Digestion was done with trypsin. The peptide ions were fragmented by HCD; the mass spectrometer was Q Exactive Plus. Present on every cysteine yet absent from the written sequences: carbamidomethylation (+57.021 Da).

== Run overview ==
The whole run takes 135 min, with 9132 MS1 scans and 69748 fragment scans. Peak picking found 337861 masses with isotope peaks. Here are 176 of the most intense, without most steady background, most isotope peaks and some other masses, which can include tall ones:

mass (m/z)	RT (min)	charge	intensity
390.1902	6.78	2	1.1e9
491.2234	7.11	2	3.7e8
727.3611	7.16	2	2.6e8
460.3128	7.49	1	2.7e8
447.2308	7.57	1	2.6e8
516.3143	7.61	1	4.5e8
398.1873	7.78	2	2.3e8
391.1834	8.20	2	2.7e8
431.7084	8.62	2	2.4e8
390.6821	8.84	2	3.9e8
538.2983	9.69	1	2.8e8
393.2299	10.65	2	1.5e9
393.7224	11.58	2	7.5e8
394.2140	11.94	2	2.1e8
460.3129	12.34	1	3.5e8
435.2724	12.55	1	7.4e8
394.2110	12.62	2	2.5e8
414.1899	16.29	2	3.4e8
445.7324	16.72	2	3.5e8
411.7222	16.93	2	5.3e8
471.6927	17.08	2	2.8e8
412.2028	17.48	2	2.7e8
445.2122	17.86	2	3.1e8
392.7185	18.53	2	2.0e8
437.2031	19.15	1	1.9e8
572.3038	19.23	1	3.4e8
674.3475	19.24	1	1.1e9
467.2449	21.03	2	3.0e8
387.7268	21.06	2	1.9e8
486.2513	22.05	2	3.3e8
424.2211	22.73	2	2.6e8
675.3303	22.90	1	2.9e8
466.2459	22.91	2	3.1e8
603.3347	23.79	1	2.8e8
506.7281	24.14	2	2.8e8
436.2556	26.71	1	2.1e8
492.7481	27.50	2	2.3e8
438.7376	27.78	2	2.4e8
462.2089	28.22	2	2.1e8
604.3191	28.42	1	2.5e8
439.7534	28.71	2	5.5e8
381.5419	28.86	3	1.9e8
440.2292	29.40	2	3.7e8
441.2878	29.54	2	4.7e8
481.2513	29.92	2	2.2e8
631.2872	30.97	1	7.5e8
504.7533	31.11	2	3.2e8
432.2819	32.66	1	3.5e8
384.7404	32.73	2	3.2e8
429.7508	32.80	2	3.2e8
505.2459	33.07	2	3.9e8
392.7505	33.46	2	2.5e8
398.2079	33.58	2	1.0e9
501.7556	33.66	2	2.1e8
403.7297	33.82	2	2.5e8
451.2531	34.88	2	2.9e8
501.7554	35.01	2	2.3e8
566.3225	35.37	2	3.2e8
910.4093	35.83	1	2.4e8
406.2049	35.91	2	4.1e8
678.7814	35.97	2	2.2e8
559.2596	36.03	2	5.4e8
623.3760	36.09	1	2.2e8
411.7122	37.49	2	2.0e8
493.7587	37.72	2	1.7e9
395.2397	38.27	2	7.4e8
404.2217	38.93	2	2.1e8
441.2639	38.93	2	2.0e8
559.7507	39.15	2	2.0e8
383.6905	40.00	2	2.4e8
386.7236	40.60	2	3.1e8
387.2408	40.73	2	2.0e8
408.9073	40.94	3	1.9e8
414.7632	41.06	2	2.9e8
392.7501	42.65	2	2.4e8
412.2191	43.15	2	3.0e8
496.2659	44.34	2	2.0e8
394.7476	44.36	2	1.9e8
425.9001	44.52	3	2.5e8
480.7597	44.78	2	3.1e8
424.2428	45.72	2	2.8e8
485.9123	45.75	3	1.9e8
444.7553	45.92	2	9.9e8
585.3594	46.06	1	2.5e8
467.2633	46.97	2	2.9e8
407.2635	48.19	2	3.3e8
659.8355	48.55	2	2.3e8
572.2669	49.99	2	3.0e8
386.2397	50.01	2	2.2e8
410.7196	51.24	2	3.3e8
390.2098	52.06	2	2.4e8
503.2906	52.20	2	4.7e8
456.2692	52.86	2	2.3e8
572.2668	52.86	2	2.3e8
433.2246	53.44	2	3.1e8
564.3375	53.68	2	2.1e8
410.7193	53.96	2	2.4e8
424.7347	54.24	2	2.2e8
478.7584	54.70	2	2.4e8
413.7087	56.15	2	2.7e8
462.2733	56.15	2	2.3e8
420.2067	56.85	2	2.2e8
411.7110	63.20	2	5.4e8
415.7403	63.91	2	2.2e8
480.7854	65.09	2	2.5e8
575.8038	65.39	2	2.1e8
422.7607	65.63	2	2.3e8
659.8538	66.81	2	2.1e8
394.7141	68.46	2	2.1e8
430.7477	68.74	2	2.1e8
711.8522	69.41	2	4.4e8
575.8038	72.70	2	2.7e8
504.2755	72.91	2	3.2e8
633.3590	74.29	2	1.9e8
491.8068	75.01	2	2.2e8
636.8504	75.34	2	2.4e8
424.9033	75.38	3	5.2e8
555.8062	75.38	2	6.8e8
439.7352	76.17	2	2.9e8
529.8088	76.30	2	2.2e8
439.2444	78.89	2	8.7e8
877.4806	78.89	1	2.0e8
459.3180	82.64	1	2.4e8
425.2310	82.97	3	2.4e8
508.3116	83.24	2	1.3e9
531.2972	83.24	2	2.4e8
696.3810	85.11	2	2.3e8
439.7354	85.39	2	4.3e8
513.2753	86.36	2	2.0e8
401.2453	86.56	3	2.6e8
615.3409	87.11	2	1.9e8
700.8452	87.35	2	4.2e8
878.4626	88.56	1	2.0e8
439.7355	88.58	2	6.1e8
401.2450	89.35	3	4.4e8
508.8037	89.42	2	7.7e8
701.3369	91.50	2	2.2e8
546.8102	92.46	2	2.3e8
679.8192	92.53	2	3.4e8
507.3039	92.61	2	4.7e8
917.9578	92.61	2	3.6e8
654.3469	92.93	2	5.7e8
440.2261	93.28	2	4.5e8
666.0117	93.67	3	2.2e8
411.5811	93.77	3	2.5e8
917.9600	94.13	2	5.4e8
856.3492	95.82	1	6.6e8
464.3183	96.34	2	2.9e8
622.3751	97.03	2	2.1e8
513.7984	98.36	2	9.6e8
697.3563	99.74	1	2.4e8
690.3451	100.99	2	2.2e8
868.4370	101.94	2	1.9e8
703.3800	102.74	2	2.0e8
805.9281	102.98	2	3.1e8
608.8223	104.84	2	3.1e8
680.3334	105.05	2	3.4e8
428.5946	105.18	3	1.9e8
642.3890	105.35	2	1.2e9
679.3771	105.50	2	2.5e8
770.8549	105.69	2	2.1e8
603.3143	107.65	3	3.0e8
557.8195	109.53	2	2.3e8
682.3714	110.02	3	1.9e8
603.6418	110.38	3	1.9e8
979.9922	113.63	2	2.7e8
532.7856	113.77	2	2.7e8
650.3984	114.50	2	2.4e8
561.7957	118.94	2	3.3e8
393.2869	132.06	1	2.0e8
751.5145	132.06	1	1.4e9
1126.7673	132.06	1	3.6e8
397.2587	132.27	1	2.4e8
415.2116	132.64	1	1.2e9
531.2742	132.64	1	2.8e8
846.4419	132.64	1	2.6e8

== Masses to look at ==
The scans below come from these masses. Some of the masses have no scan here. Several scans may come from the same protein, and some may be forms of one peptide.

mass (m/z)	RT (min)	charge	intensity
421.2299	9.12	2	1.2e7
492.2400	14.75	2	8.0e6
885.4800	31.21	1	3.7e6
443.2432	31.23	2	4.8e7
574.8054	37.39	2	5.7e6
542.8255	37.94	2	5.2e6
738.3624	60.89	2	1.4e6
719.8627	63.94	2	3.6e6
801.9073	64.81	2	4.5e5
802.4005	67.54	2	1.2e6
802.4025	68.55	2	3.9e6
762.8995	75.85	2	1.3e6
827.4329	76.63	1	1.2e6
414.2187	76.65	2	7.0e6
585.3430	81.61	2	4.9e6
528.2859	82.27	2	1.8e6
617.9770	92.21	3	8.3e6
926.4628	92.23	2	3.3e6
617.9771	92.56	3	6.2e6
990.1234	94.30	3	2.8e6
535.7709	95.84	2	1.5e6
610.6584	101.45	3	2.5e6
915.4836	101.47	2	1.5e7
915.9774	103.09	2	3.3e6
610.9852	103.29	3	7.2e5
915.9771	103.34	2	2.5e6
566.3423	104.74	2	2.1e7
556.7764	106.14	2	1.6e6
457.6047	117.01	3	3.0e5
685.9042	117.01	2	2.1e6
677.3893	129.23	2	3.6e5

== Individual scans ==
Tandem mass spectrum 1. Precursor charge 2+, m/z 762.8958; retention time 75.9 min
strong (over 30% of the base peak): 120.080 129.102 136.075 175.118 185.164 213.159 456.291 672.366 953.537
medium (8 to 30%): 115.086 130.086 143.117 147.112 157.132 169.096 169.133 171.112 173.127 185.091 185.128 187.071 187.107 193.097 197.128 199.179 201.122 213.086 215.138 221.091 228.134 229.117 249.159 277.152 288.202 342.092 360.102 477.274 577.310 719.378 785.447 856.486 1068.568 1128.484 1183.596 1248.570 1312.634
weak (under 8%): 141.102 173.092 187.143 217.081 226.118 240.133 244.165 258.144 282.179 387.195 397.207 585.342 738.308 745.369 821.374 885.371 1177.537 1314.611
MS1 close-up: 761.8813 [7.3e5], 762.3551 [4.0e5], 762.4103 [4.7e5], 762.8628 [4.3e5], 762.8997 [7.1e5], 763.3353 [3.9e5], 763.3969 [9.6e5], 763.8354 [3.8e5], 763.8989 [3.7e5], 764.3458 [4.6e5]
Call: LVEDDPAISEPLAR
Conf.: 99%
Alternatives: nothing close
Identified fragments:
y1 175.118
y4 456.291
y6 672.366
y7 785.447
y8 856.486
y9 953.537
y9^2+ 477.274
y10 1068.568
y11 1183.596
y12 1312.634
b2 213.159
a2 185.164
internal PA-CO 141.102
internal AI-CO 157.132
internal PA 169.096
internal IS-CO 173.127
internal DP-CO 185.091
internal AI 185.128
internal IS 201.122
internal DP 213.086
internal SE 217.081
internal VE 229.117
internal PAI 282.179
internal EDD-H2O 342.092
internal EDD 360.102
internal DPAI 397.207

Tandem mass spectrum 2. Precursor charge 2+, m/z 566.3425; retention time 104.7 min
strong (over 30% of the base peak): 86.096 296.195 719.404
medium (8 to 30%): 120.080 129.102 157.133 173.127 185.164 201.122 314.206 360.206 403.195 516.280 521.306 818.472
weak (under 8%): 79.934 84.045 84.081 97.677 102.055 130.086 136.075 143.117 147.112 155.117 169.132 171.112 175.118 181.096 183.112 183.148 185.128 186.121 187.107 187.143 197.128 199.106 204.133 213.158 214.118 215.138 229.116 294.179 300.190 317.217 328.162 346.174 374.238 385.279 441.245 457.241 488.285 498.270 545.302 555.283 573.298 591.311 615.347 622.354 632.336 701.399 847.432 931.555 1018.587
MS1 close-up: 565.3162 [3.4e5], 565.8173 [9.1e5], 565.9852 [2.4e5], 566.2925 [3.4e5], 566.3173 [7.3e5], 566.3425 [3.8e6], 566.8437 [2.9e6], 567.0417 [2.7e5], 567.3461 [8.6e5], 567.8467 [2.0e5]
Call: LSIVPTFGIGK
Conf.: 99%
Alternatives: nothing close
Identified fragments:
y1 147.112
y2 204.133
y3 317.217
y4 374.238
y5 521.306
y6 622.354
y7 719.404
y7^2+ 360.206
y8 818.472
y9 931.555
y10 1018.587
b2 201.122
b3 314.206
y1-H2O 129.102
y1-NH3 130.086
y2-H2O 186.121
y2-NH3 187.107
y3-NH3 300.190
y7-H2O 701.399
b2-H2O 183.112
b3-H2O 296.195
a2 173.127
internal GI-CO 143.117
internal VP-CO 169.132
internal GI 171.112
internal PT-H2O 181.096
internal IV-CO 185.164
internal VP 197.128
internal PT 199.106
internal IV 213.158
internal PTF-H2O 328.162
internal PTF 346.174
internal PTFG 403.195
internal PTFGI 516.280
internal PTFGIG 573.298
immonium K-NH3 84.081
immonium L/I 86.096
immonium F 120.080

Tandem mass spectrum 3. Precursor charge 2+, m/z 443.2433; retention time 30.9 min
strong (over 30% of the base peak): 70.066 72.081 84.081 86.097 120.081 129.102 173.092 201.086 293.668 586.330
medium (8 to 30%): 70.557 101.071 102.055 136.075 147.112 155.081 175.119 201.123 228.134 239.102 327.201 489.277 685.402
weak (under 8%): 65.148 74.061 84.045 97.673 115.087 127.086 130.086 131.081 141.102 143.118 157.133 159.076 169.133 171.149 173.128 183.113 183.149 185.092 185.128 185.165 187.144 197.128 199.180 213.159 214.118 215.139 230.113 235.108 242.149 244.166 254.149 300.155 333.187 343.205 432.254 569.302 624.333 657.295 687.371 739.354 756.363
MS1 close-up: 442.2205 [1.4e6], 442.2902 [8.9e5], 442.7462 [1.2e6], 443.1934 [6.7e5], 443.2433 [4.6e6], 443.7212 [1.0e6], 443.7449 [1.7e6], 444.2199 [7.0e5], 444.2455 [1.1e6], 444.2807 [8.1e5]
Call: AEVPGVSAR
Conf.: 99%
Alternatives: nothing close
Identified fragments:
y1 175.119
y3 333.187
y4 432.254
y5 489.277
y6 586.330
y6^2+ 293.668
y7 685.402
y7^2+ 343.205
b2 201.086
b3 300.155
y6-NH3 569.302
a2 173.092
internal PG-CO 127.086
internal SA-CO 131.081
internal PG 155.081
internal SA 159.076
internal VP-CO 169.133
internal VP 197.128
internal VPG 254.149
immonium P 70.066
immonium V 72.081
immonium E-H2O 84.045
immonium E 102.055

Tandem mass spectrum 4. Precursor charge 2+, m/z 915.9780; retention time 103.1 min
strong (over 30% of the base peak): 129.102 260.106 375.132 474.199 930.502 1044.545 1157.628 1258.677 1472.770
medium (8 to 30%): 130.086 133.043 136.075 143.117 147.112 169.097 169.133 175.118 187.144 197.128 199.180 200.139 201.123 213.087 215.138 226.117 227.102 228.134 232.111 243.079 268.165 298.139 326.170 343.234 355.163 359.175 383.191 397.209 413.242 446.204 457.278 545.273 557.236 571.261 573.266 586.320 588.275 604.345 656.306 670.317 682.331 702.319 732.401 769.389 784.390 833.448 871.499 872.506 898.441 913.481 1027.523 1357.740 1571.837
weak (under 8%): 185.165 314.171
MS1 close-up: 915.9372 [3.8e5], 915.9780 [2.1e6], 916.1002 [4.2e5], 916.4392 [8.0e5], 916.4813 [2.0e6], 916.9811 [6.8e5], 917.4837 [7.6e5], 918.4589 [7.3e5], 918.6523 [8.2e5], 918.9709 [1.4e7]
Call: VCVN[+0.9840]VTINPTQFNPVK
Conf.: 99%
Alternatives: nothing close
Identified fragments:
y1 147.112
y3 343.234
y4 457.278
y5 604.345
y6 732.401
y7 833.448
y8 930.502
y9 1044.545
y10 1157.628
y11 1258.677
y12 1357.740
y13 1472.770
y14 1571.837
b2 260.106
b3 359.175
b4 474.199
b5 573.266
y1-H2O 129.102
y1-NH3 130.086
y8-NH3 913.481
y9-NH3 1027.523
b6-H2O 656.306
b7-H2O 769.389
a2 232.111
a4 446.204
a5 545.273
internal PV-CO 169.133
internal TI-CO 187.144
internal PV 197.128
internal IN-CO 200.139
internal VT 201.123
internal TI 215.138
internal IN 228.134
internal VN[+0.9840]V 314.171
internal CVN[+0.9840] 375.132
internal PTQFN 588.275
immonium C(cam) 133.043

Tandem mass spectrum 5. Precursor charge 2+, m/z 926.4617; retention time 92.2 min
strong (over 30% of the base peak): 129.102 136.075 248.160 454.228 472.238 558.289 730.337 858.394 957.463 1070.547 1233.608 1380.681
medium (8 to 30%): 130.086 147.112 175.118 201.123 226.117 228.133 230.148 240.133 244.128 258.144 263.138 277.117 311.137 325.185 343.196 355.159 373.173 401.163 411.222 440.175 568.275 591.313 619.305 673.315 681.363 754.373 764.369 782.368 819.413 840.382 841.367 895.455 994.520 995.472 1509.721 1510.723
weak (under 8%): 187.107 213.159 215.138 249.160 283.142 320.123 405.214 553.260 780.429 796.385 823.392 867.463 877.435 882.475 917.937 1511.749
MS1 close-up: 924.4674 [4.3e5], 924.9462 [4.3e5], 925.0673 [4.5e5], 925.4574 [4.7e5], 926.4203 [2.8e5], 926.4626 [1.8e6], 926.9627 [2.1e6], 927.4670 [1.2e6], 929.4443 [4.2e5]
Call: VDKEFYIVQGDFYTK
Conf.: 99%
Alternatives: nothing close
Identified fragments:
y1 147.112
y2 248.160
y3 411.222
y4 558.289
y5 673.315
y6 730.337
y7 858.394
y8 957.463
y9 1070.547
y10 1233.608
y11 1380.681
y12 1509.721
y13^2+ 819.413
b3 343.196
b4 472.238
b5 619.305
b6 782.368
b7 895.455
b8 994.520
y1-H2O 129.102
y1-NH3 130.086
y2-H2O 230.148
y7-H2O 840.382
y7-NH3 841.367
b3-H2O 325.185
b4-H2O 454.228
b7-H2O 877.435
a2 187.107
a5 591.313
a6 754.373
a7 867.463
precursor-NH3^2+ 917.937
internal IV 213.159
internal VQ 228.133
internal KE-H2O 240.133
internal DK 244.128
internal KE 258.144
internal EF 277.117
internal FY-CO 283.142
internal FY 311.137
internal GDF 320.123
internal DKE-H2O 355.159
internal DKE 373.173
internal KEF 405.214
internal EFYI 553.260
internal KEFY 568.275
immonium Y 136.075
y12 isotope 1510.723

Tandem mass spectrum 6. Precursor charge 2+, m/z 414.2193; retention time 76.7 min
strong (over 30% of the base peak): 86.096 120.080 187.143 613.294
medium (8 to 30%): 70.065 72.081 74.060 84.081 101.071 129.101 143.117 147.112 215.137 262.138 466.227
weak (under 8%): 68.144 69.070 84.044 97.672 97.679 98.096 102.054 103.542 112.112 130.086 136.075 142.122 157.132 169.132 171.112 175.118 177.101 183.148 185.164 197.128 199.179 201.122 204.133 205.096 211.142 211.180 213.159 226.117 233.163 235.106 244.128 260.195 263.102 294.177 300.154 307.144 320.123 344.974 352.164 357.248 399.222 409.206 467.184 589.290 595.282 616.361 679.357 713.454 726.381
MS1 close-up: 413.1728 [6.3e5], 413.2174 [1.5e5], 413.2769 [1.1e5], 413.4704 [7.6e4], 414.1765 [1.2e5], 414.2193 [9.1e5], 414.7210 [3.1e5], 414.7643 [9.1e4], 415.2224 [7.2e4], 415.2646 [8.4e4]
Call: TLFGFDK
Conf.: 99%
Alternatives: nothing close
Identified fragments:
y1 147.112
y2 262.138
y3 409.206
y4 466.227
y5 613.294
y6 726.381
b2 215.137
y1-H2O 129.101
y1-NH3 130.086
y2-H2O 244.128
y5-H2O 595.282
b2-H2O 197.128
a1 74.060
a2 187.143
internal FG-CO 177.101
internal FG 205.096
internal FD-CO 235.106
internal FD 263.102
internal GFD 320.123
internal FGF 352.164
immonium K-NH3 84.081
immonium L/I 86.096
immonium F 120.080

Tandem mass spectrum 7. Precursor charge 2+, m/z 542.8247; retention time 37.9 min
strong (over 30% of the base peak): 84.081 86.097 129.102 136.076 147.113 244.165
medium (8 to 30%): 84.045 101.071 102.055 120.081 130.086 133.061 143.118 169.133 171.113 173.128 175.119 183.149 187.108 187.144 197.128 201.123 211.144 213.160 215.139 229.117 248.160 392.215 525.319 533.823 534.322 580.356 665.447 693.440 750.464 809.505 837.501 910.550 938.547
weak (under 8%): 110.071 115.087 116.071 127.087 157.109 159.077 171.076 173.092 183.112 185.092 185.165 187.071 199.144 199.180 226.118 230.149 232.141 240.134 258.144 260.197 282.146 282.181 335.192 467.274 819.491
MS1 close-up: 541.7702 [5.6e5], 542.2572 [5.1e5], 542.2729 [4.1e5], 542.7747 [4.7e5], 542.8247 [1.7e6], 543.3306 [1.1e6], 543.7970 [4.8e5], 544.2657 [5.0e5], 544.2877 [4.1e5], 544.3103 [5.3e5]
Call: RGPVGLIGSTK
Conf.: 99%
Alternatives: nothing close
Identified fragments:
y1 147.113
y2 248.160
y3 335.192
y4 392.215
b5 467.274
b6 580.356
b7 693.440
b8 750.464
b9 837.501
b10 938.547
y1-H2O 129.102
y1-NH3 130.086
y2-H2O 230.149
b9-H2O 819.491
a7 665.447
a9 809.505
a10 910.550
precursor-H2O^2+ 533.823
internal IGS-H2O 240.134
internal IGS 258.144
immonium K-NH3 84.081
immonium L/I 86.097
precursor-H2O^2+ isotope 534.322

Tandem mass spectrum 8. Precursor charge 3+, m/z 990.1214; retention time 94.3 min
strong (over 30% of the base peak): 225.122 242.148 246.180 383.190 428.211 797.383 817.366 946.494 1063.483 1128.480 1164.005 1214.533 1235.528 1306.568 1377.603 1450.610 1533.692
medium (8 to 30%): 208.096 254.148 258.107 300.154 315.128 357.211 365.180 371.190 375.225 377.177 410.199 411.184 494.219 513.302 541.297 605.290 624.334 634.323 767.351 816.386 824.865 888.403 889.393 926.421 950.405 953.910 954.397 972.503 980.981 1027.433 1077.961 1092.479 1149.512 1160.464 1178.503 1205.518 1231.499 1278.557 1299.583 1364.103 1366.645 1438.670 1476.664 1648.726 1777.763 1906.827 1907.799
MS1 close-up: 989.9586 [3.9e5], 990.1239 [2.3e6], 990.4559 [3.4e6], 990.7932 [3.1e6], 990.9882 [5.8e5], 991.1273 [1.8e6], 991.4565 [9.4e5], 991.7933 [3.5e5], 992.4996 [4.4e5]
Call: IQEGLTATTFEEDGVAAGN[+0.9840]HEYCVEVK
Conf.: 99%
Alternatives: nothing close
Identified fragments:
y2 246.180
y3 375.225
y5 634.323
y6 797.383
y7 926.421
y8 1063.483
y9 1178.503
y10 1235.528
y11 1306.568
y12 1377.603
y13 1476.664
y14 1533.692
y14^2+ 767.351
y15 1648.726
y15^2+ 824.865
y16 1777.763
y16^2+ 889.393
y17 1906.827
y17^2+ 953.910
y18^2+ 1027.433
y19^2+ 1077.961
y20^2+ 1128.480
y21^2+ 1164.005
y22^2+ 1214.533
y24^2+ 1299.583
y25^2+ 1364.103
b2 242.148
b3 371.190
b4 428.211
b5 541.297
y3-H2O 357.211
y22-H2O^2+ 1205.518
b2-NH3 225.122
b4-H2O 410.199
b4-NH3 411.184
b6-H2O 624.334
a5 513.302
internal QE 258.107
internal EGL 300.154
internal QEG 315.128

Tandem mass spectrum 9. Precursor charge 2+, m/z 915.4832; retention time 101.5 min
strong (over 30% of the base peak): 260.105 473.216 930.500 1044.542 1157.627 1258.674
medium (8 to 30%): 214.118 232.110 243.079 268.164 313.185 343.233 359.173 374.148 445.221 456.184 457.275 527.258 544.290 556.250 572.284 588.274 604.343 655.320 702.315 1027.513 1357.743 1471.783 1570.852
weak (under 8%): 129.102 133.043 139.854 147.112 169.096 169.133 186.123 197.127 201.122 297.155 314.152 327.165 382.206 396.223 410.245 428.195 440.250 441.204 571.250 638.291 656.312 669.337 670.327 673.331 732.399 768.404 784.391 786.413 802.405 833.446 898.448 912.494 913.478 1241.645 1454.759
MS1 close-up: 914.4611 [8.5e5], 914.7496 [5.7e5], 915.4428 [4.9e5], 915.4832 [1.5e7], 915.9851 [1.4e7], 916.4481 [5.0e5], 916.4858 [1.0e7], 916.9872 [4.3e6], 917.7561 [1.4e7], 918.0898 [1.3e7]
Against scan 4, the neutral mass is about 0.99 Da lighter. The peaks in common include scan 4's y5, y6, y7, y8, y9, y10, y11 and y12. Shifted by that mass: that scan's b4 to 473.216, b5 to 572.284, y13 to 1471.783, y14 to 1570.852.
Call: VCVNVTINPTQFNPVK
Conf.: 99%
Alternatives: nothing close
Identified fragments:
y1 147.112
y3 343.233
y4 457.275
y5 604.343
y6 732.399
y7 833.446
y8 930.500
y9 1044.542
y10 1157.627
y11 1258.674
y12 1357.743
y13 1471.783
y14 1570.852
b2 260.105
b3 359.173
b4 473.216
b5 572.284
b6 673.331
b7 786.413
y1-H2O 129.102
y4-NH3 440.250
y8-H2O 912.494
y8-NH3 913.478
y9-NH3 1027.513
y11-NH3 1241.645
y13-NH3 1454.759
b4-NH3 456.184
b6-H2O 655.320
b7-H2O 768.404
a2 232.110
a4 445.221
a5 544.290
internal PV-CO 169.133
internal VN-CO 186.123
internal PV 197.127
internal VT 201.122
internal VN 214.118
internal VNV 313.185
internal PTQ 327.165
internal CVN 374.148
internal NPTQ 441.204
internal PTQFN 588.274
immonium C(cam) 133.043

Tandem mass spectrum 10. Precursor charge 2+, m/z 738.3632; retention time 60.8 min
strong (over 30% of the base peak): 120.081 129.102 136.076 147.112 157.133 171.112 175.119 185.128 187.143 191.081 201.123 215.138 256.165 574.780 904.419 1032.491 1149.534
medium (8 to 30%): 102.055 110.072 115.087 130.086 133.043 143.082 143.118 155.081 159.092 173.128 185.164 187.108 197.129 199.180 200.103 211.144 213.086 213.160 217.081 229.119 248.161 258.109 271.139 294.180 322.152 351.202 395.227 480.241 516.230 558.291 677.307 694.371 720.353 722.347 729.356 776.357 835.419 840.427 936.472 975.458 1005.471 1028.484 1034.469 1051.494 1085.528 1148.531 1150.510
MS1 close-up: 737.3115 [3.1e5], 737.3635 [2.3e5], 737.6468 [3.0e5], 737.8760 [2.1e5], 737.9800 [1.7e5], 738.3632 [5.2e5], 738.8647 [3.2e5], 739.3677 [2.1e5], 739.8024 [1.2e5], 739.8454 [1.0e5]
Call: AIAAGSTGAAM[+15.9949]YTFK
Conf.: 99%
Alternatives: nothing close
Identified fragments:
y1 147.112
y2 294.180
y3 395.227
y4 558.291
y6 776.357
y8 904.419
y9 1005.471
b2 185.128
b3 256.165
y1-H2O 129.102
y1-NH3 130.086
y8-CH4SO 840.427
y11-CH4SO 1085.528
a2 157.133
precursor-H2O^2+ 729.356
internal AAG 200.103
immonium F 120.081
immonium Y 136.076

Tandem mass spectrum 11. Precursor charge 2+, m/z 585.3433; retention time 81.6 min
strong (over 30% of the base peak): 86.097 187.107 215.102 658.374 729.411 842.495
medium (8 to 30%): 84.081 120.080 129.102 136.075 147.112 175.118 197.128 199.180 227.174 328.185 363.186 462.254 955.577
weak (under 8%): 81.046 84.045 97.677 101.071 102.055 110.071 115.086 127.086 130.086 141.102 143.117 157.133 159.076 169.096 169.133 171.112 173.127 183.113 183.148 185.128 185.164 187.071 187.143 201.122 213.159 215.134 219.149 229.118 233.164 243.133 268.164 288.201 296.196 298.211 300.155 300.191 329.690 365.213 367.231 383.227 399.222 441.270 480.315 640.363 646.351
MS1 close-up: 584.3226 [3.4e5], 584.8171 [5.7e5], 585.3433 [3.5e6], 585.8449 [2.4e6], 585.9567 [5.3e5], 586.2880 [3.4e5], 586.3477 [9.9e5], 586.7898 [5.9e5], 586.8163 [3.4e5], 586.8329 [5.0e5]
Call: DVIIAPVVSEK
Conf.: 99%
Alternatives: nothing close
Identified fragments:
y1 147.112
y3 363.186
y4 462.254
y6 658.374
y6^2+ 329.690
y7 729.411
y7^2+ 365.213
y8 842.495
y9 955.577
b2 215.102
b3 328.185
b4 441.270
y1-H2O 129.102
y1-NH3 130.086
y6-H2O 640.363
a2 187.107
a3 300.191
internal AP-CO 141.102
internal IA-CO 157.133
internal AP 169.096
internal PV-CO 169.133
internal IA 185.128
internal VI-CO 185.164
internal PV 197.128
internal II-CO 199.180
internal VI 213.159
internal II 227.174
internal APV 268.164
internal PVV 296.196
internal IIA 298.211
internal APVV 367.231
internal PVVS 383.227
immonium E-H2O 84.045
immonium K-NH3 84.081
immonium L/I 86.097
immonium E 102.055

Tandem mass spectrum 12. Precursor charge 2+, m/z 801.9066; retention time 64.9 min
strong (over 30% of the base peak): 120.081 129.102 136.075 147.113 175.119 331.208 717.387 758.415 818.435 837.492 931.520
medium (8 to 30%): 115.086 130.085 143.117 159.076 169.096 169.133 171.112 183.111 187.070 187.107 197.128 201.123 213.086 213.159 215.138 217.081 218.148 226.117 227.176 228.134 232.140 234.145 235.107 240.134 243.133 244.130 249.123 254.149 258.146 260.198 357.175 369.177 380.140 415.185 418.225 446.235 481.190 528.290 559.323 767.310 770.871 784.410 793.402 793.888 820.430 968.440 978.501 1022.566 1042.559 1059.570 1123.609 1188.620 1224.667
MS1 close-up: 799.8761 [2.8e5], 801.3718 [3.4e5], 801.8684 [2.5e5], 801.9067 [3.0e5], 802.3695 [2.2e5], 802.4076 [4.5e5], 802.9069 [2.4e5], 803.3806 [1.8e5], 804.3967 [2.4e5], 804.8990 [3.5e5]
Call: VSGGNEQITGTLDVGR
Conf.: 99%
Alternatives: nothing close
Identified fragments:
y1 175.119
y2 232.140
y3 331.208
y4 446.235
y5 559.323
y7 717.387
y8 818.435
y9 931.520
y10 1059.570
y11 1188.620
b2 187.107
b3 244.130
y10-NH3 1042.559
b2-H2O 169.096
b3-H2O 226.117

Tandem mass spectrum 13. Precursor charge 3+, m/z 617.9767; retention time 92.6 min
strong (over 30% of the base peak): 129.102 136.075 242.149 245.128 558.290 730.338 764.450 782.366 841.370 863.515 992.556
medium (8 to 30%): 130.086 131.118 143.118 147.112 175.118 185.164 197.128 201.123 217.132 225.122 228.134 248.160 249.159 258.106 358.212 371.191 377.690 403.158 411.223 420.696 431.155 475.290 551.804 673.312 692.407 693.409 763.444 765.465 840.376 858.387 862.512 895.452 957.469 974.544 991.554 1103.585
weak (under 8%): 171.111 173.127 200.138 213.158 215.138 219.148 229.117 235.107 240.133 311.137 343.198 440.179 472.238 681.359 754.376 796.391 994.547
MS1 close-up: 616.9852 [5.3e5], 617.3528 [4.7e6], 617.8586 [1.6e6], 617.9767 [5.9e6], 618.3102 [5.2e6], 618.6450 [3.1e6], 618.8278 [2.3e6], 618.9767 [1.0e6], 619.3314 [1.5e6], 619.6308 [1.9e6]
Same neutral mass as scan 5, at another charge and at about the same time. Recurring here: scan 5's y1, y2, y3, y4, y5, y6, y7 and y8.
Call: VDKEFYIVQGDFYTK
Conf.: 99%
Alternatives: nothing close
Identified fragments:
y1 147.112
y2 248.160
y3 411.223
y4 558.290
y5 673.312
y6 730.338
y7 858.387
y8 957.469
b3 343.198
b4 472.238
b6 782.366
b7 895.452
y1-H2O 129.102
y1-NH3 130.086
y7-H2O 840.376
y7-NH3 841.370
y7-H2O^2+ 420.696
a6 754.376
internal EFY 440.179
immonium Y 136.075
Probable second peptide in the scan: IQEVAGSLIFR (2+, m/z 616.85): y1 175.118, b2 242.149, b3 371.191, y6 692.407, y7 763.444, y8 862.512, y9 991.554

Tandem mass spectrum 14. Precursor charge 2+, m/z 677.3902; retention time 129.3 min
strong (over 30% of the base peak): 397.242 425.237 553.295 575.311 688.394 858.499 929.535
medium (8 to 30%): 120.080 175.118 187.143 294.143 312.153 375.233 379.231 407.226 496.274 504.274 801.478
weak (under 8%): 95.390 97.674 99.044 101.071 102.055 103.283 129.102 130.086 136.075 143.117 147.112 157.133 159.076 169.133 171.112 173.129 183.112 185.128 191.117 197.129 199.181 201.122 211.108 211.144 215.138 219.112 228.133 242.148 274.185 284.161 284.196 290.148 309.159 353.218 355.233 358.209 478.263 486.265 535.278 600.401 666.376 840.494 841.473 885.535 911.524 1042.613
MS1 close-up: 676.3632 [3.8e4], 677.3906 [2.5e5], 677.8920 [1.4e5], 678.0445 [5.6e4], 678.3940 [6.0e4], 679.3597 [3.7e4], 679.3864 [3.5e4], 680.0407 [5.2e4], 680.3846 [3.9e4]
Call: [-17.0265]-QVTIAGLLAETVR
Conf.: 99%
Alternatives: nothing close
Identified fragments:
y1 175.118
y2 274.185
y3 375.233
y4 504.274
y5 575.311
y6 688.394
y7 801.478
y8 858.499
y9 929.535
y10 1042.613
b2 211.108
b3 312.153
b4 425.237
b5 496.274
b6 553.295
b7 666.376
y3-NH3 358.209
y4-H2O 486.265
y8-H2O 840.494
y8-NH3 841.473
y9-H2O 911.524
b3-H2O 294.143
b4-H2O 407.226
b5-H2O 478.263
b6-H2O 535.278
a2 183.112
a3 284.161
a4 397.242
internal GL-CO 143.117
internal IA-CO 157.133
internal GL 171.112
internal VT-CO 173.129
internal IA 185.128
internal TI-CO 187.143
internal TI-H2O 197.129
internal VT 201.122
internal TI 215.138
internal IAG 242.148
internal GLL 284.196
internal IAGL 355.233
immonium Q 101.071
immonium E 102.055

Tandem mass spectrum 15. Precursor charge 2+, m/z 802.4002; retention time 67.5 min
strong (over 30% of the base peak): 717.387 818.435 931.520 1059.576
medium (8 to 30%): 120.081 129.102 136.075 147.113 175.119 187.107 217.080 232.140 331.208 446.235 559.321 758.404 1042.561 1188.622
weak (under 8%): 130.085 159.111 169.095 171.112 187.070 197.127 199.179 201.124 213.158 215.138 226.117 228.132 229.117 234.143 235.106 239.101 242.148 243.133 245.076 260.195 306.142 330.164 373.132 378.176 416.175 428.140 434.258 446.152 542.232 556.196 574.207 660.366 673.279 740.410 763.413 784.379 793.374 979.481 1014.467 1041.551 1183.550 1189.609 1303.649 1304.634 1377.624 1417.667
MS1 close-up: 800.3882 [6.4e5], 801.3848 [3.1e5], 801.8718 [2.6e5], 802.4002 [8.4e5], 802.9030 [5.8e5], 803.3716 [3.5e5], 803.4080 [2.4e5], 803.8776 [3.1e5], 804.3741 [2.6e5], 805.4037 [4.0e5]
Relative to scan 12, this peptide measures about 0.99 Da heavier. Shared peaks include that scan's y3, y4, y5, y7, y8, y9, y10 and y11.
Call: VSGGN[+0.9840]EQITGTLDVGR
Conf.: 99%
Alternatives: nothing close
Identified fragments:
y1 175.119
y2 232.140
y3 331.208
y4 446.235
y5 559.321
y6 660.366
y7 717.387
y8 818.435
y9 931.520
y10 1059.576
y11 1188.622
y12 1303.649
b2 187.107
b5 416.175
b7 673.279
b2-H2O 169.095
b3-H2O 226.117
a2 159.111
internal IT-H2O 197.127
internal LD-CO 201.124
internal IT 215.138
internal N[+0.9840]E-CO 217.080
internal LD 229.117
internal QI 242.148
internal N[+0.9840]E 245.076
internal TLD 330.164
internal N[+0.9840]EQ 373.132

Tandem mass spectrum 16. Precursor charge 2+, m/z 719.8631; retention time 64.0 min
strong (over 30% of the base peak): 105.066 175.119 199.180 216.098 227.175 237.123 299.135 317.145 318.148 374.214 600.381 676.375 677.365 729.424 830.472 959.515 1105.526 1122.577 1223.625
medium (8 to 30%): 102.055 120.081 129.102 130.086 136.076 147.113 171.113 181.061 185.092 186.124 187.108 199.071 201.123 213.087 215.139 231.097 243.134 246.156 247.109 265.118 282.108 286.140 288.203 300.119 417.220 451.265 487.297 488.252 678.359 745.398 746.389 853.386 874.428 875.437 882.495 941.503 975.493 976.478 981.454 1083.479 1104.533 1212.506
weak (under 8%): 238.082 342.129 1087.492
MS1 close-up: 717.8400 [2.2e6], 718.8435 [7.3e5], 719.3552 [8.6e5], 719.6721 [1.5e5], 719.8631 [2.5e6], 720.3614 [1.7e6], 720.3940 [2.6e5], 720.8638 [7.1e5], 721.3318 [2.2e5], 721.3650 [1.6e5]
Call: SQTYETELIQAR
Conf.: 99%
Alternatives: nothing close
Identified fragments:
y1 175.119
y2 246.156
y3 374.214
y4 487.297
y5 600.381
y6 729.424
y7 830.472
y8 959.515
y9 1122.577
y10 1223.625
b2 216.098
b3 317.145
y8-H2O 941.503
b2-NH3 199.071
b3-H2O 299.135
b3-NH3 300.119
internal LI-CO 199.180
internal ET-H2O 213.087
internal EL-CO 215.139
internal LI 227.175
internal ET 231.097
internal TY-CO 237.123
internal EL 243.134
internal TY-H2O 247.109
internal TY 265.118
immonium E 102.055
immonium Y 136.076

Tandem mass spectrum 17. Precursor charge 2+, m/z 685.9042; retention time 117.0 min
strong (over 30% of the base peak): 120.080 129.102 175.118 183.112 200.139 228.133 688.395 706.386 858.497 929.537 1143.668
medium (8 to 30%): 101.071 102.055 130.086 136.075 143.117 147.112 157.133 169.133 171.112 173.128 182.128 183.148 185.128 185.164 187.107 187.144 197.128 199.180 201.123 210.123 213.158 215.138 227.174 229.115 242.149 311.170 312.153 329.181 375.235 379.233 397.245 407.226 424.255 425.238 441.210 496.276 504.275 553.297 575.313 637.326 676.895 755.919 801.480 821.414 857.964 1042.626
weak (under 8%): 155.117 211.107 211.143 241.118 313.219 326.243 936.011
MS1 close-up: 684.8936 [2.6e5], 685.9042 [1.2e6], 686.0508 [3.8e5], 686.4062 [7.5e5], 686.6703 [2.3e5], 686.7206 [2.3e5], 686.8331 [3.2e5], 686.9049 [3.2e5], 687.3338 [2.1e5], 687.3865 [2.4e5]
Relative to scan 14, this peptide measures about 17.03 Da heavier. Recurring here: scan 14's y3, y4, y5, y6, y7, y8, y9 and y10. Moved by the same mass: scan 14's b2 to 228.133, b3 to 329.181.
Call: QVTIAGLLAETVR
Conf.: 99%
Alternatives: nothing close
Identified fragments:
y1 175.118
y3 375.235
y4 504.275
y5 575.313
y6 688.395
y7 801.480
y8 858.497
y9 929.537
y10 1042.626
y11 1143.668
b2 228.133
b3 329.181
b2-H2O 210.123
b2-NH3 211.107
b3-H2O 311.170
b3-NH3 312.153
b4-H2O 424.255
b4-NH3 425.238
b5-NH3 496.276
b6-NH3 553.297
a1 101.071
a2 200.139
precursor-H2O^2+ 676.895
internal GL-CO 143.117
internal IA-CO 157.133
internal GL 171.112
internal VT-CO 173.128
internal VT-H2O 183.112
internal IA 185.128
internal TI-CO 187.144
internal TI-H2O 197.128
internal LL-CO 199.180
internal VT 201.123
internal TI 215.138
internal LL 227.174
internal IAG 242.149
immonium E 102.055

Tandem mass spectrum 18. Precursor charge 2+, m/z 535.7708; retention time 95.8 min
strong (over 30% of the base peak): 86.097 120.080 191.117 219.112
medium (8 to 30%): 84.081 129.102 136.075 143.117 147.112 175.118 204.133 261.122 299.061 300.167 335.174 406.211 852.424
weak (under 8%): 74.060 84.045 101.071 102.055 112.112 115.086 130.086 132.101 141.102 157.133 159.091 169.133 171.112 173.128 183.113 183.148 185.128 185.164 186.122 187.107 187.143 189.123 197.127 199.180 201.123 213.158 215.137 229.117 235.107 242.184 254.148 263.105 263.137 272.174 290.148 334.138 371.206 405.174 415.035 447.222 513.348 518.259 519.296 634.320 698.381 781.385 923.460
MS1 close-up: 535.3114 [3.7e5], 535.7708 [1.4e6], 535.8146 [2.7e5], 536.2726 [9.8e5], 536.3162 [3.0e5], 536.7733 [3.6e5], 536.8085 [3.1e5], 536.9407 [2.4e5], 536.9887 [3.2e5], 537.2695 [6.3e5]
Call: FAAFDIAMGK
Conf.: 99%
Alternatives: nothing close
Identified fragments:
y1 147.112
y2 204.133
y3 335.174
y4 406.211
y5 519.296
y6 634.320
y7 781.385
y8 852.424
y9 923.460
b2 219.112
b3 290.148
y1-H2O 129.102
y1-NH3 130.086
y2-H2O 186.122
y2-NH3 187.107
a2 191.117
internal IA-CO 157.133
internal IA 185.128
internal DI-CO 201.123
internal DI 229.117
internal AFD 334.138
internal AAFD 405.174
internal AFDI 447.222
immonium K-NH3 84.081
immonium L/I 86.097
immonium F 120.080

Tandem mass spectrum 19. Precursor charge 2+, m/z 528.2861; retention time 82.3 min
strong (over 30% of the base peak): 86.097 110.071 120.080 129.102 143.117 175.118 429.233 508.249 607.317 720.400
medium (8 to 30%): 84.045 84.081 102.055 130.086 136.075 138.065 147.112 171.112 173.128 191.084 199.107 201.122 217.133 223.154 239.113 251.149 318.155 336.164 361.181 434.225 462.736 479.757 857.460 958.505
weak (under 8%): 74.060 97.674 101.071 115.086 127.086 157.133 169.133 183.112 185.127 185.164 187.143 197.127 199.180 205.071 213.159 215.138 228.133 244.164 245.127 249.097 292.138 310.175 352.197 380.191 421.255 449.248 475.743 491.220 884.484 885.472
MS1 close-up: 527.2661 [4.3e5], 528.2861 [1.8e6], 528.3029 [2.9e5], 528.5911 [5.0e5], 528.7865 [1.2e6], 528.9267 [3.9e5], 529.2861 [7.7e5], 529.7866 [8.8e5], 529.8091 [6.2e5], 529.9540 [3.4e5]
Call: PTHIVFGER
Conf.: 99%
Alternatives: nothing close
Identified fragments:
y1 175.118
y3 361.181
y4 508.249
y5 607.317
y6 720.400
y7 857.460
y7^2+ 429.233
y8 958.505
y8^2+ 479.757
b2 199.107
b3 336.164
b4 449.248
y4-NH3 491.220
b3-H2O 318.155
a2 171.112
a4 421.255
internal IV-CO 185.164
internal IV 213.159
internal HI-CO 223.154
internal TH 239.113
internal HI 251.149
internal THI 352.197
immonium T 74.060
immonium E-H2O 84.045
immonium L/I 86.097
immonium E 102.055
immonium H 110.071
immonium F 120.080

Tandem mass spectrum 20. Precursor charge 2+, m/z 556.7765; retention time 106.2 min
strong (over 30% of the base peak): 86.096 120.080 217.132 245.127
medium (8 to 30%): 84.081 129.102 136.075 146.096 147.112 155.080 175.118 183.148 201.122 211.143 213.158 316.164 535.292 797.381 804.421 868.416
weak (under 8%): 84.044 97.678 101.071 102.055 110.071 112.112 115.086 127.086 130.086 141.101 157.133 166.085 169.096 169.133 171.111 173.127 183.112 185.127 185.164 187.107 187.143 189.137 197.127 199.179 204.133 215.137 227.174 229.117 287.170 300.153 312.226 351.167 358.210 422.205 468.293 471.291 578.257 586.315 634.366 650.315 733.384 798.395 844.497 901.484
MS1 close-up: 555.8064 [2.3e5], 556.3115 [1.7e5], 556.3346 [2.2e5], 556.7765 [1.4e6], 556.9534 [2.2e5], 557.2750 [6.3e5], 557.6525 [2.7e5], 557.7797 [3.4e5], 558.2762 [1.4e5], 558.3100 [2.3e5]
Call: [+26.0157]-FAAFDIAM[+15.9949]GK
Conf.: 85%
Alternatives: nothing close
Identified fragments:
y1 147.112
y2 204.133
y3 351.167
y4 422.205
y5 535.292
y6 650.315
y7 797.381
y8 868.416
b2 245.127
b3 316.164
b5 578.257
y1-H2O 129.102
y1-NH3 130.086
y2-NH3 187.107
y3-CH4SO 287.170
y5-CH4SO 471.291
y6-CH4SO 586.315
y7-CH4SO 733.384
y8-CH4SO 804.421
a1 146.096
a2 217.132
internal IA-CO 157.133
internal IA 185.127
internal DI-CO 201.122
internal DI 229.117
internal DIA 300.153
immonium K-NH3 84.081
immonium L/I 86.096
immonium F 120.080

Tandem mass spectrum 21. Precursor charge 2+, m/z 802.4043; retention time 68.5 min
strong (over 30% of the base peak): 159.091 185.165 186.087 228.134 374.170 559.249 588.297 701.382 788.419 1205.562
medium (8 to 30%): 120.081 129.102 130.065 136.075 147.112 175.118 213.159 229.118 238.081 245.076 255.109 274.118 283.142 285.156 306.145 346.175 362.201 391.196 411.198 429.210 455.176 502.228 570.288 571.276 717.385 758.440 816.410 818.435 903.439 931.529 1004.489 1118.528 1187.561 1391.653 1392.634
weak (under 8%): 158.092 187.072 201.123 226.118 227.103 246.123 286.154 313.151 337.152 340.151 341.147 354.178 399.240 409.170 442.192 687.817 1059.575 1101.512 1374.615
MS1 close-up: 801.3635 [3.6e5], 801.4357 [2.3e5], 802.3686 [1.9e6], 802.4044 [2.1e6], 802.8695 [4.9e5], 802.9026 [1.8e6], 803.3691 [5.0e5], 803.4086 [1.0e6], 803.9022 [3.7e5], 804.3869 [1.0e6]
Same precursor as scan 15. The peaks in common include scan 15's y1, y7, y8 and y10.
Call: VSGGN[+0.9840]EQITGTLDVGR
Conf.: 55%
Alternatives: VSGGNEQITGTLDVGR via the M+1 peak 30%
Deamidation and a 13C precursor both add about 1 Da.
Identified fragments (first sequence):
y1 175.118
y7 717.385
y8 818.435
y10 1059.575
y1-NH3 158.092
y4-NH3 429.210
b3-H2O 226.118
b4-H2O 283.142

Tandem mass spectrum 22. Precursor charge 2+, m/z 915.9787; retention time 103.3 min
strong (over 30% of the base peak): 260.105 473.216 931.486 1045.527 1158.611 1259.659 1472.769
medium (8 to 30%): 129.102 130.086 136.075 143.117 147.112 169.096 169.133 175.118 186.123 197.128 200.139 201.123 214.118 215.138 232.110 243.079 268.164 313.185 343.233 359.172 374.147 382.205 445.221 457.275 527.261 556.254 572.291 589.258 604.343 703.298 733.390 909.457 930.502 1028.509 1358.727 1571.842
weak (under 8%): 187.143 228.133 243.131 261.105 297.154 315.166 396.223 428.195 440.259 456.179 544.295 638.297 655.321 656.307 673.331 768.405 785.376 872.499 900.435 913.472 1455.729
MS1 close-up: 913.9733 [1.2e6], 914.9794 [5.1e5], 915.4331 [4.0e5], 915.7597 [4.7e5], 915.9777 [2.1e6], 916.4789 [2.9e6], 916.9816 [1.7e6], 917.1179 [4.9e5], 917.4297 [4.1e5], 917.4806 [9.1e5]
The same precursor as scan 4 and at about the same time. A modification may sit on another residue here, which would move the fragments between the two sites. Recurring here: scan 4's b2, b3, y1, y3, y4, y5, y13 and y14.
Call: VCVNVTINPTQ[+0.9840]FNPVK
Conf.: 98%
Alternatives: nothing close
Identified fragments:
y1 147.112
y3 343.233
y4 457.275
y5 604.343
y6 733.390
y8 931.486
y9 1045.527
y10 1158.611
y11 1259.659
y12 1358.727
y13 1472.769
y14 1571.842
b2 260.105
b3 359.172
b4 473.216
b6 673.331
y1-H2O 129.102
y1-NH3 130.086
y8-H2O 913.472
y9-NH3 1028.509
b6-H2O 655.321
b6-NH3 656.307
b7-H2O 768.405
a2 232.110
a4 445.221
internal PV-CO 169.133
internal VN-CO 186.123
internal TI-CO 187.143
internal PV 197.128
internal IN-CO 200.139
internal VT 201.123
internal VN 214.118
internal TI 215.138
internal IN 228.133
internal NVT-H2O 297.154
internal VNV 313.185
internal NVT 315.166
internal CVN 374.147
internal PTQ[+0.9840]FN 589.258

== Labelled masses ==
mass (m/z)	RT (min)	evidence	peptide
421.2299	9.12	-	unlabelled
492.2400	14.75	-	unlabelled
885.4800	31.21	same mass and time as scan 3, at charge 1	AEVPGVSAR
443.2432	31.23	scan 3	AEVPGVSAR
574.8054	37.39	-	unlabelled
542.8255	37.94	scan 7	RGPVGLIGSTK
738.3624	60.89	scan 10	AIAAGSTGAAM[+15.9949]YTFK
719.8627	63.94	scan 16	SQTYETELIQAR
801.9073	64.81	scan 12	VSGGNEQITGTLDVGR
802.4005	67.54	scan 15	VSGGN[+0.9840]EQITGTLDVGR
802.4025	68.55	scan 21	VSGGN[+0.9840]EQITGTLDVGR (uncertain)
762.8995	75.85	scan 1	LVEDDPAISEPLAR
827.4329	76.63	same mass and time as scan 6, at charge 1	TLFGFDK
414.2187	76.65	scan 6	TLFGFDK
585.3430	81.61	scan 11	DVIIAPVVSEK
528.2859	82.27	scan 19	PTHIVFGER
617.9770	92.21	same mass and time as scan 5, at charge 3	VDKEFYIVQGDFYTK
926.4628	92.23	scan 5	VDKEFYIVQGDFYTK
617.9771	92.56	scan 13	VDKEFYIVQGDFYTK
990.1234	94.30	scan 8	IQEGLTATTFEEDGVAAGN[+0.9840]HEYCVEVK
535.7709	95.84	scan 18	FAAFDIAMGK
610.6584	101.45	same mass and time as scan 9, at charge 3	VCVNVTINPTQFNPVK
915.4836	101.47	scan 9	VCVNVTINPTQFNPVK
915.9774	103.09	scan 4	VCVN[+0.9840]VTINPTQFNPVK
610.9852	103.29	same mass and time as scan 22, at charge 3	VCVNVTINPTQ[+0.9840]FNPVK
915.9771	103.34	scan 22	VCVNVTINPTQ[+0.9840]FNPVK
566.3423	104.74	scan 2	LSIVPTFGIGK
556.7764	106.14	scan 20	[+26.0157]-FAAFDIAM[+15.9949]GK
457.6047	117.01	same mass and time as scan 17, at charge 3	QVTIAGLLAETVR
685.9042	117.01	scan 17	QVTIAGLLAETVR
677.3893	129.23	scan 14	[-17.0265]-QVTIAGLLAETVR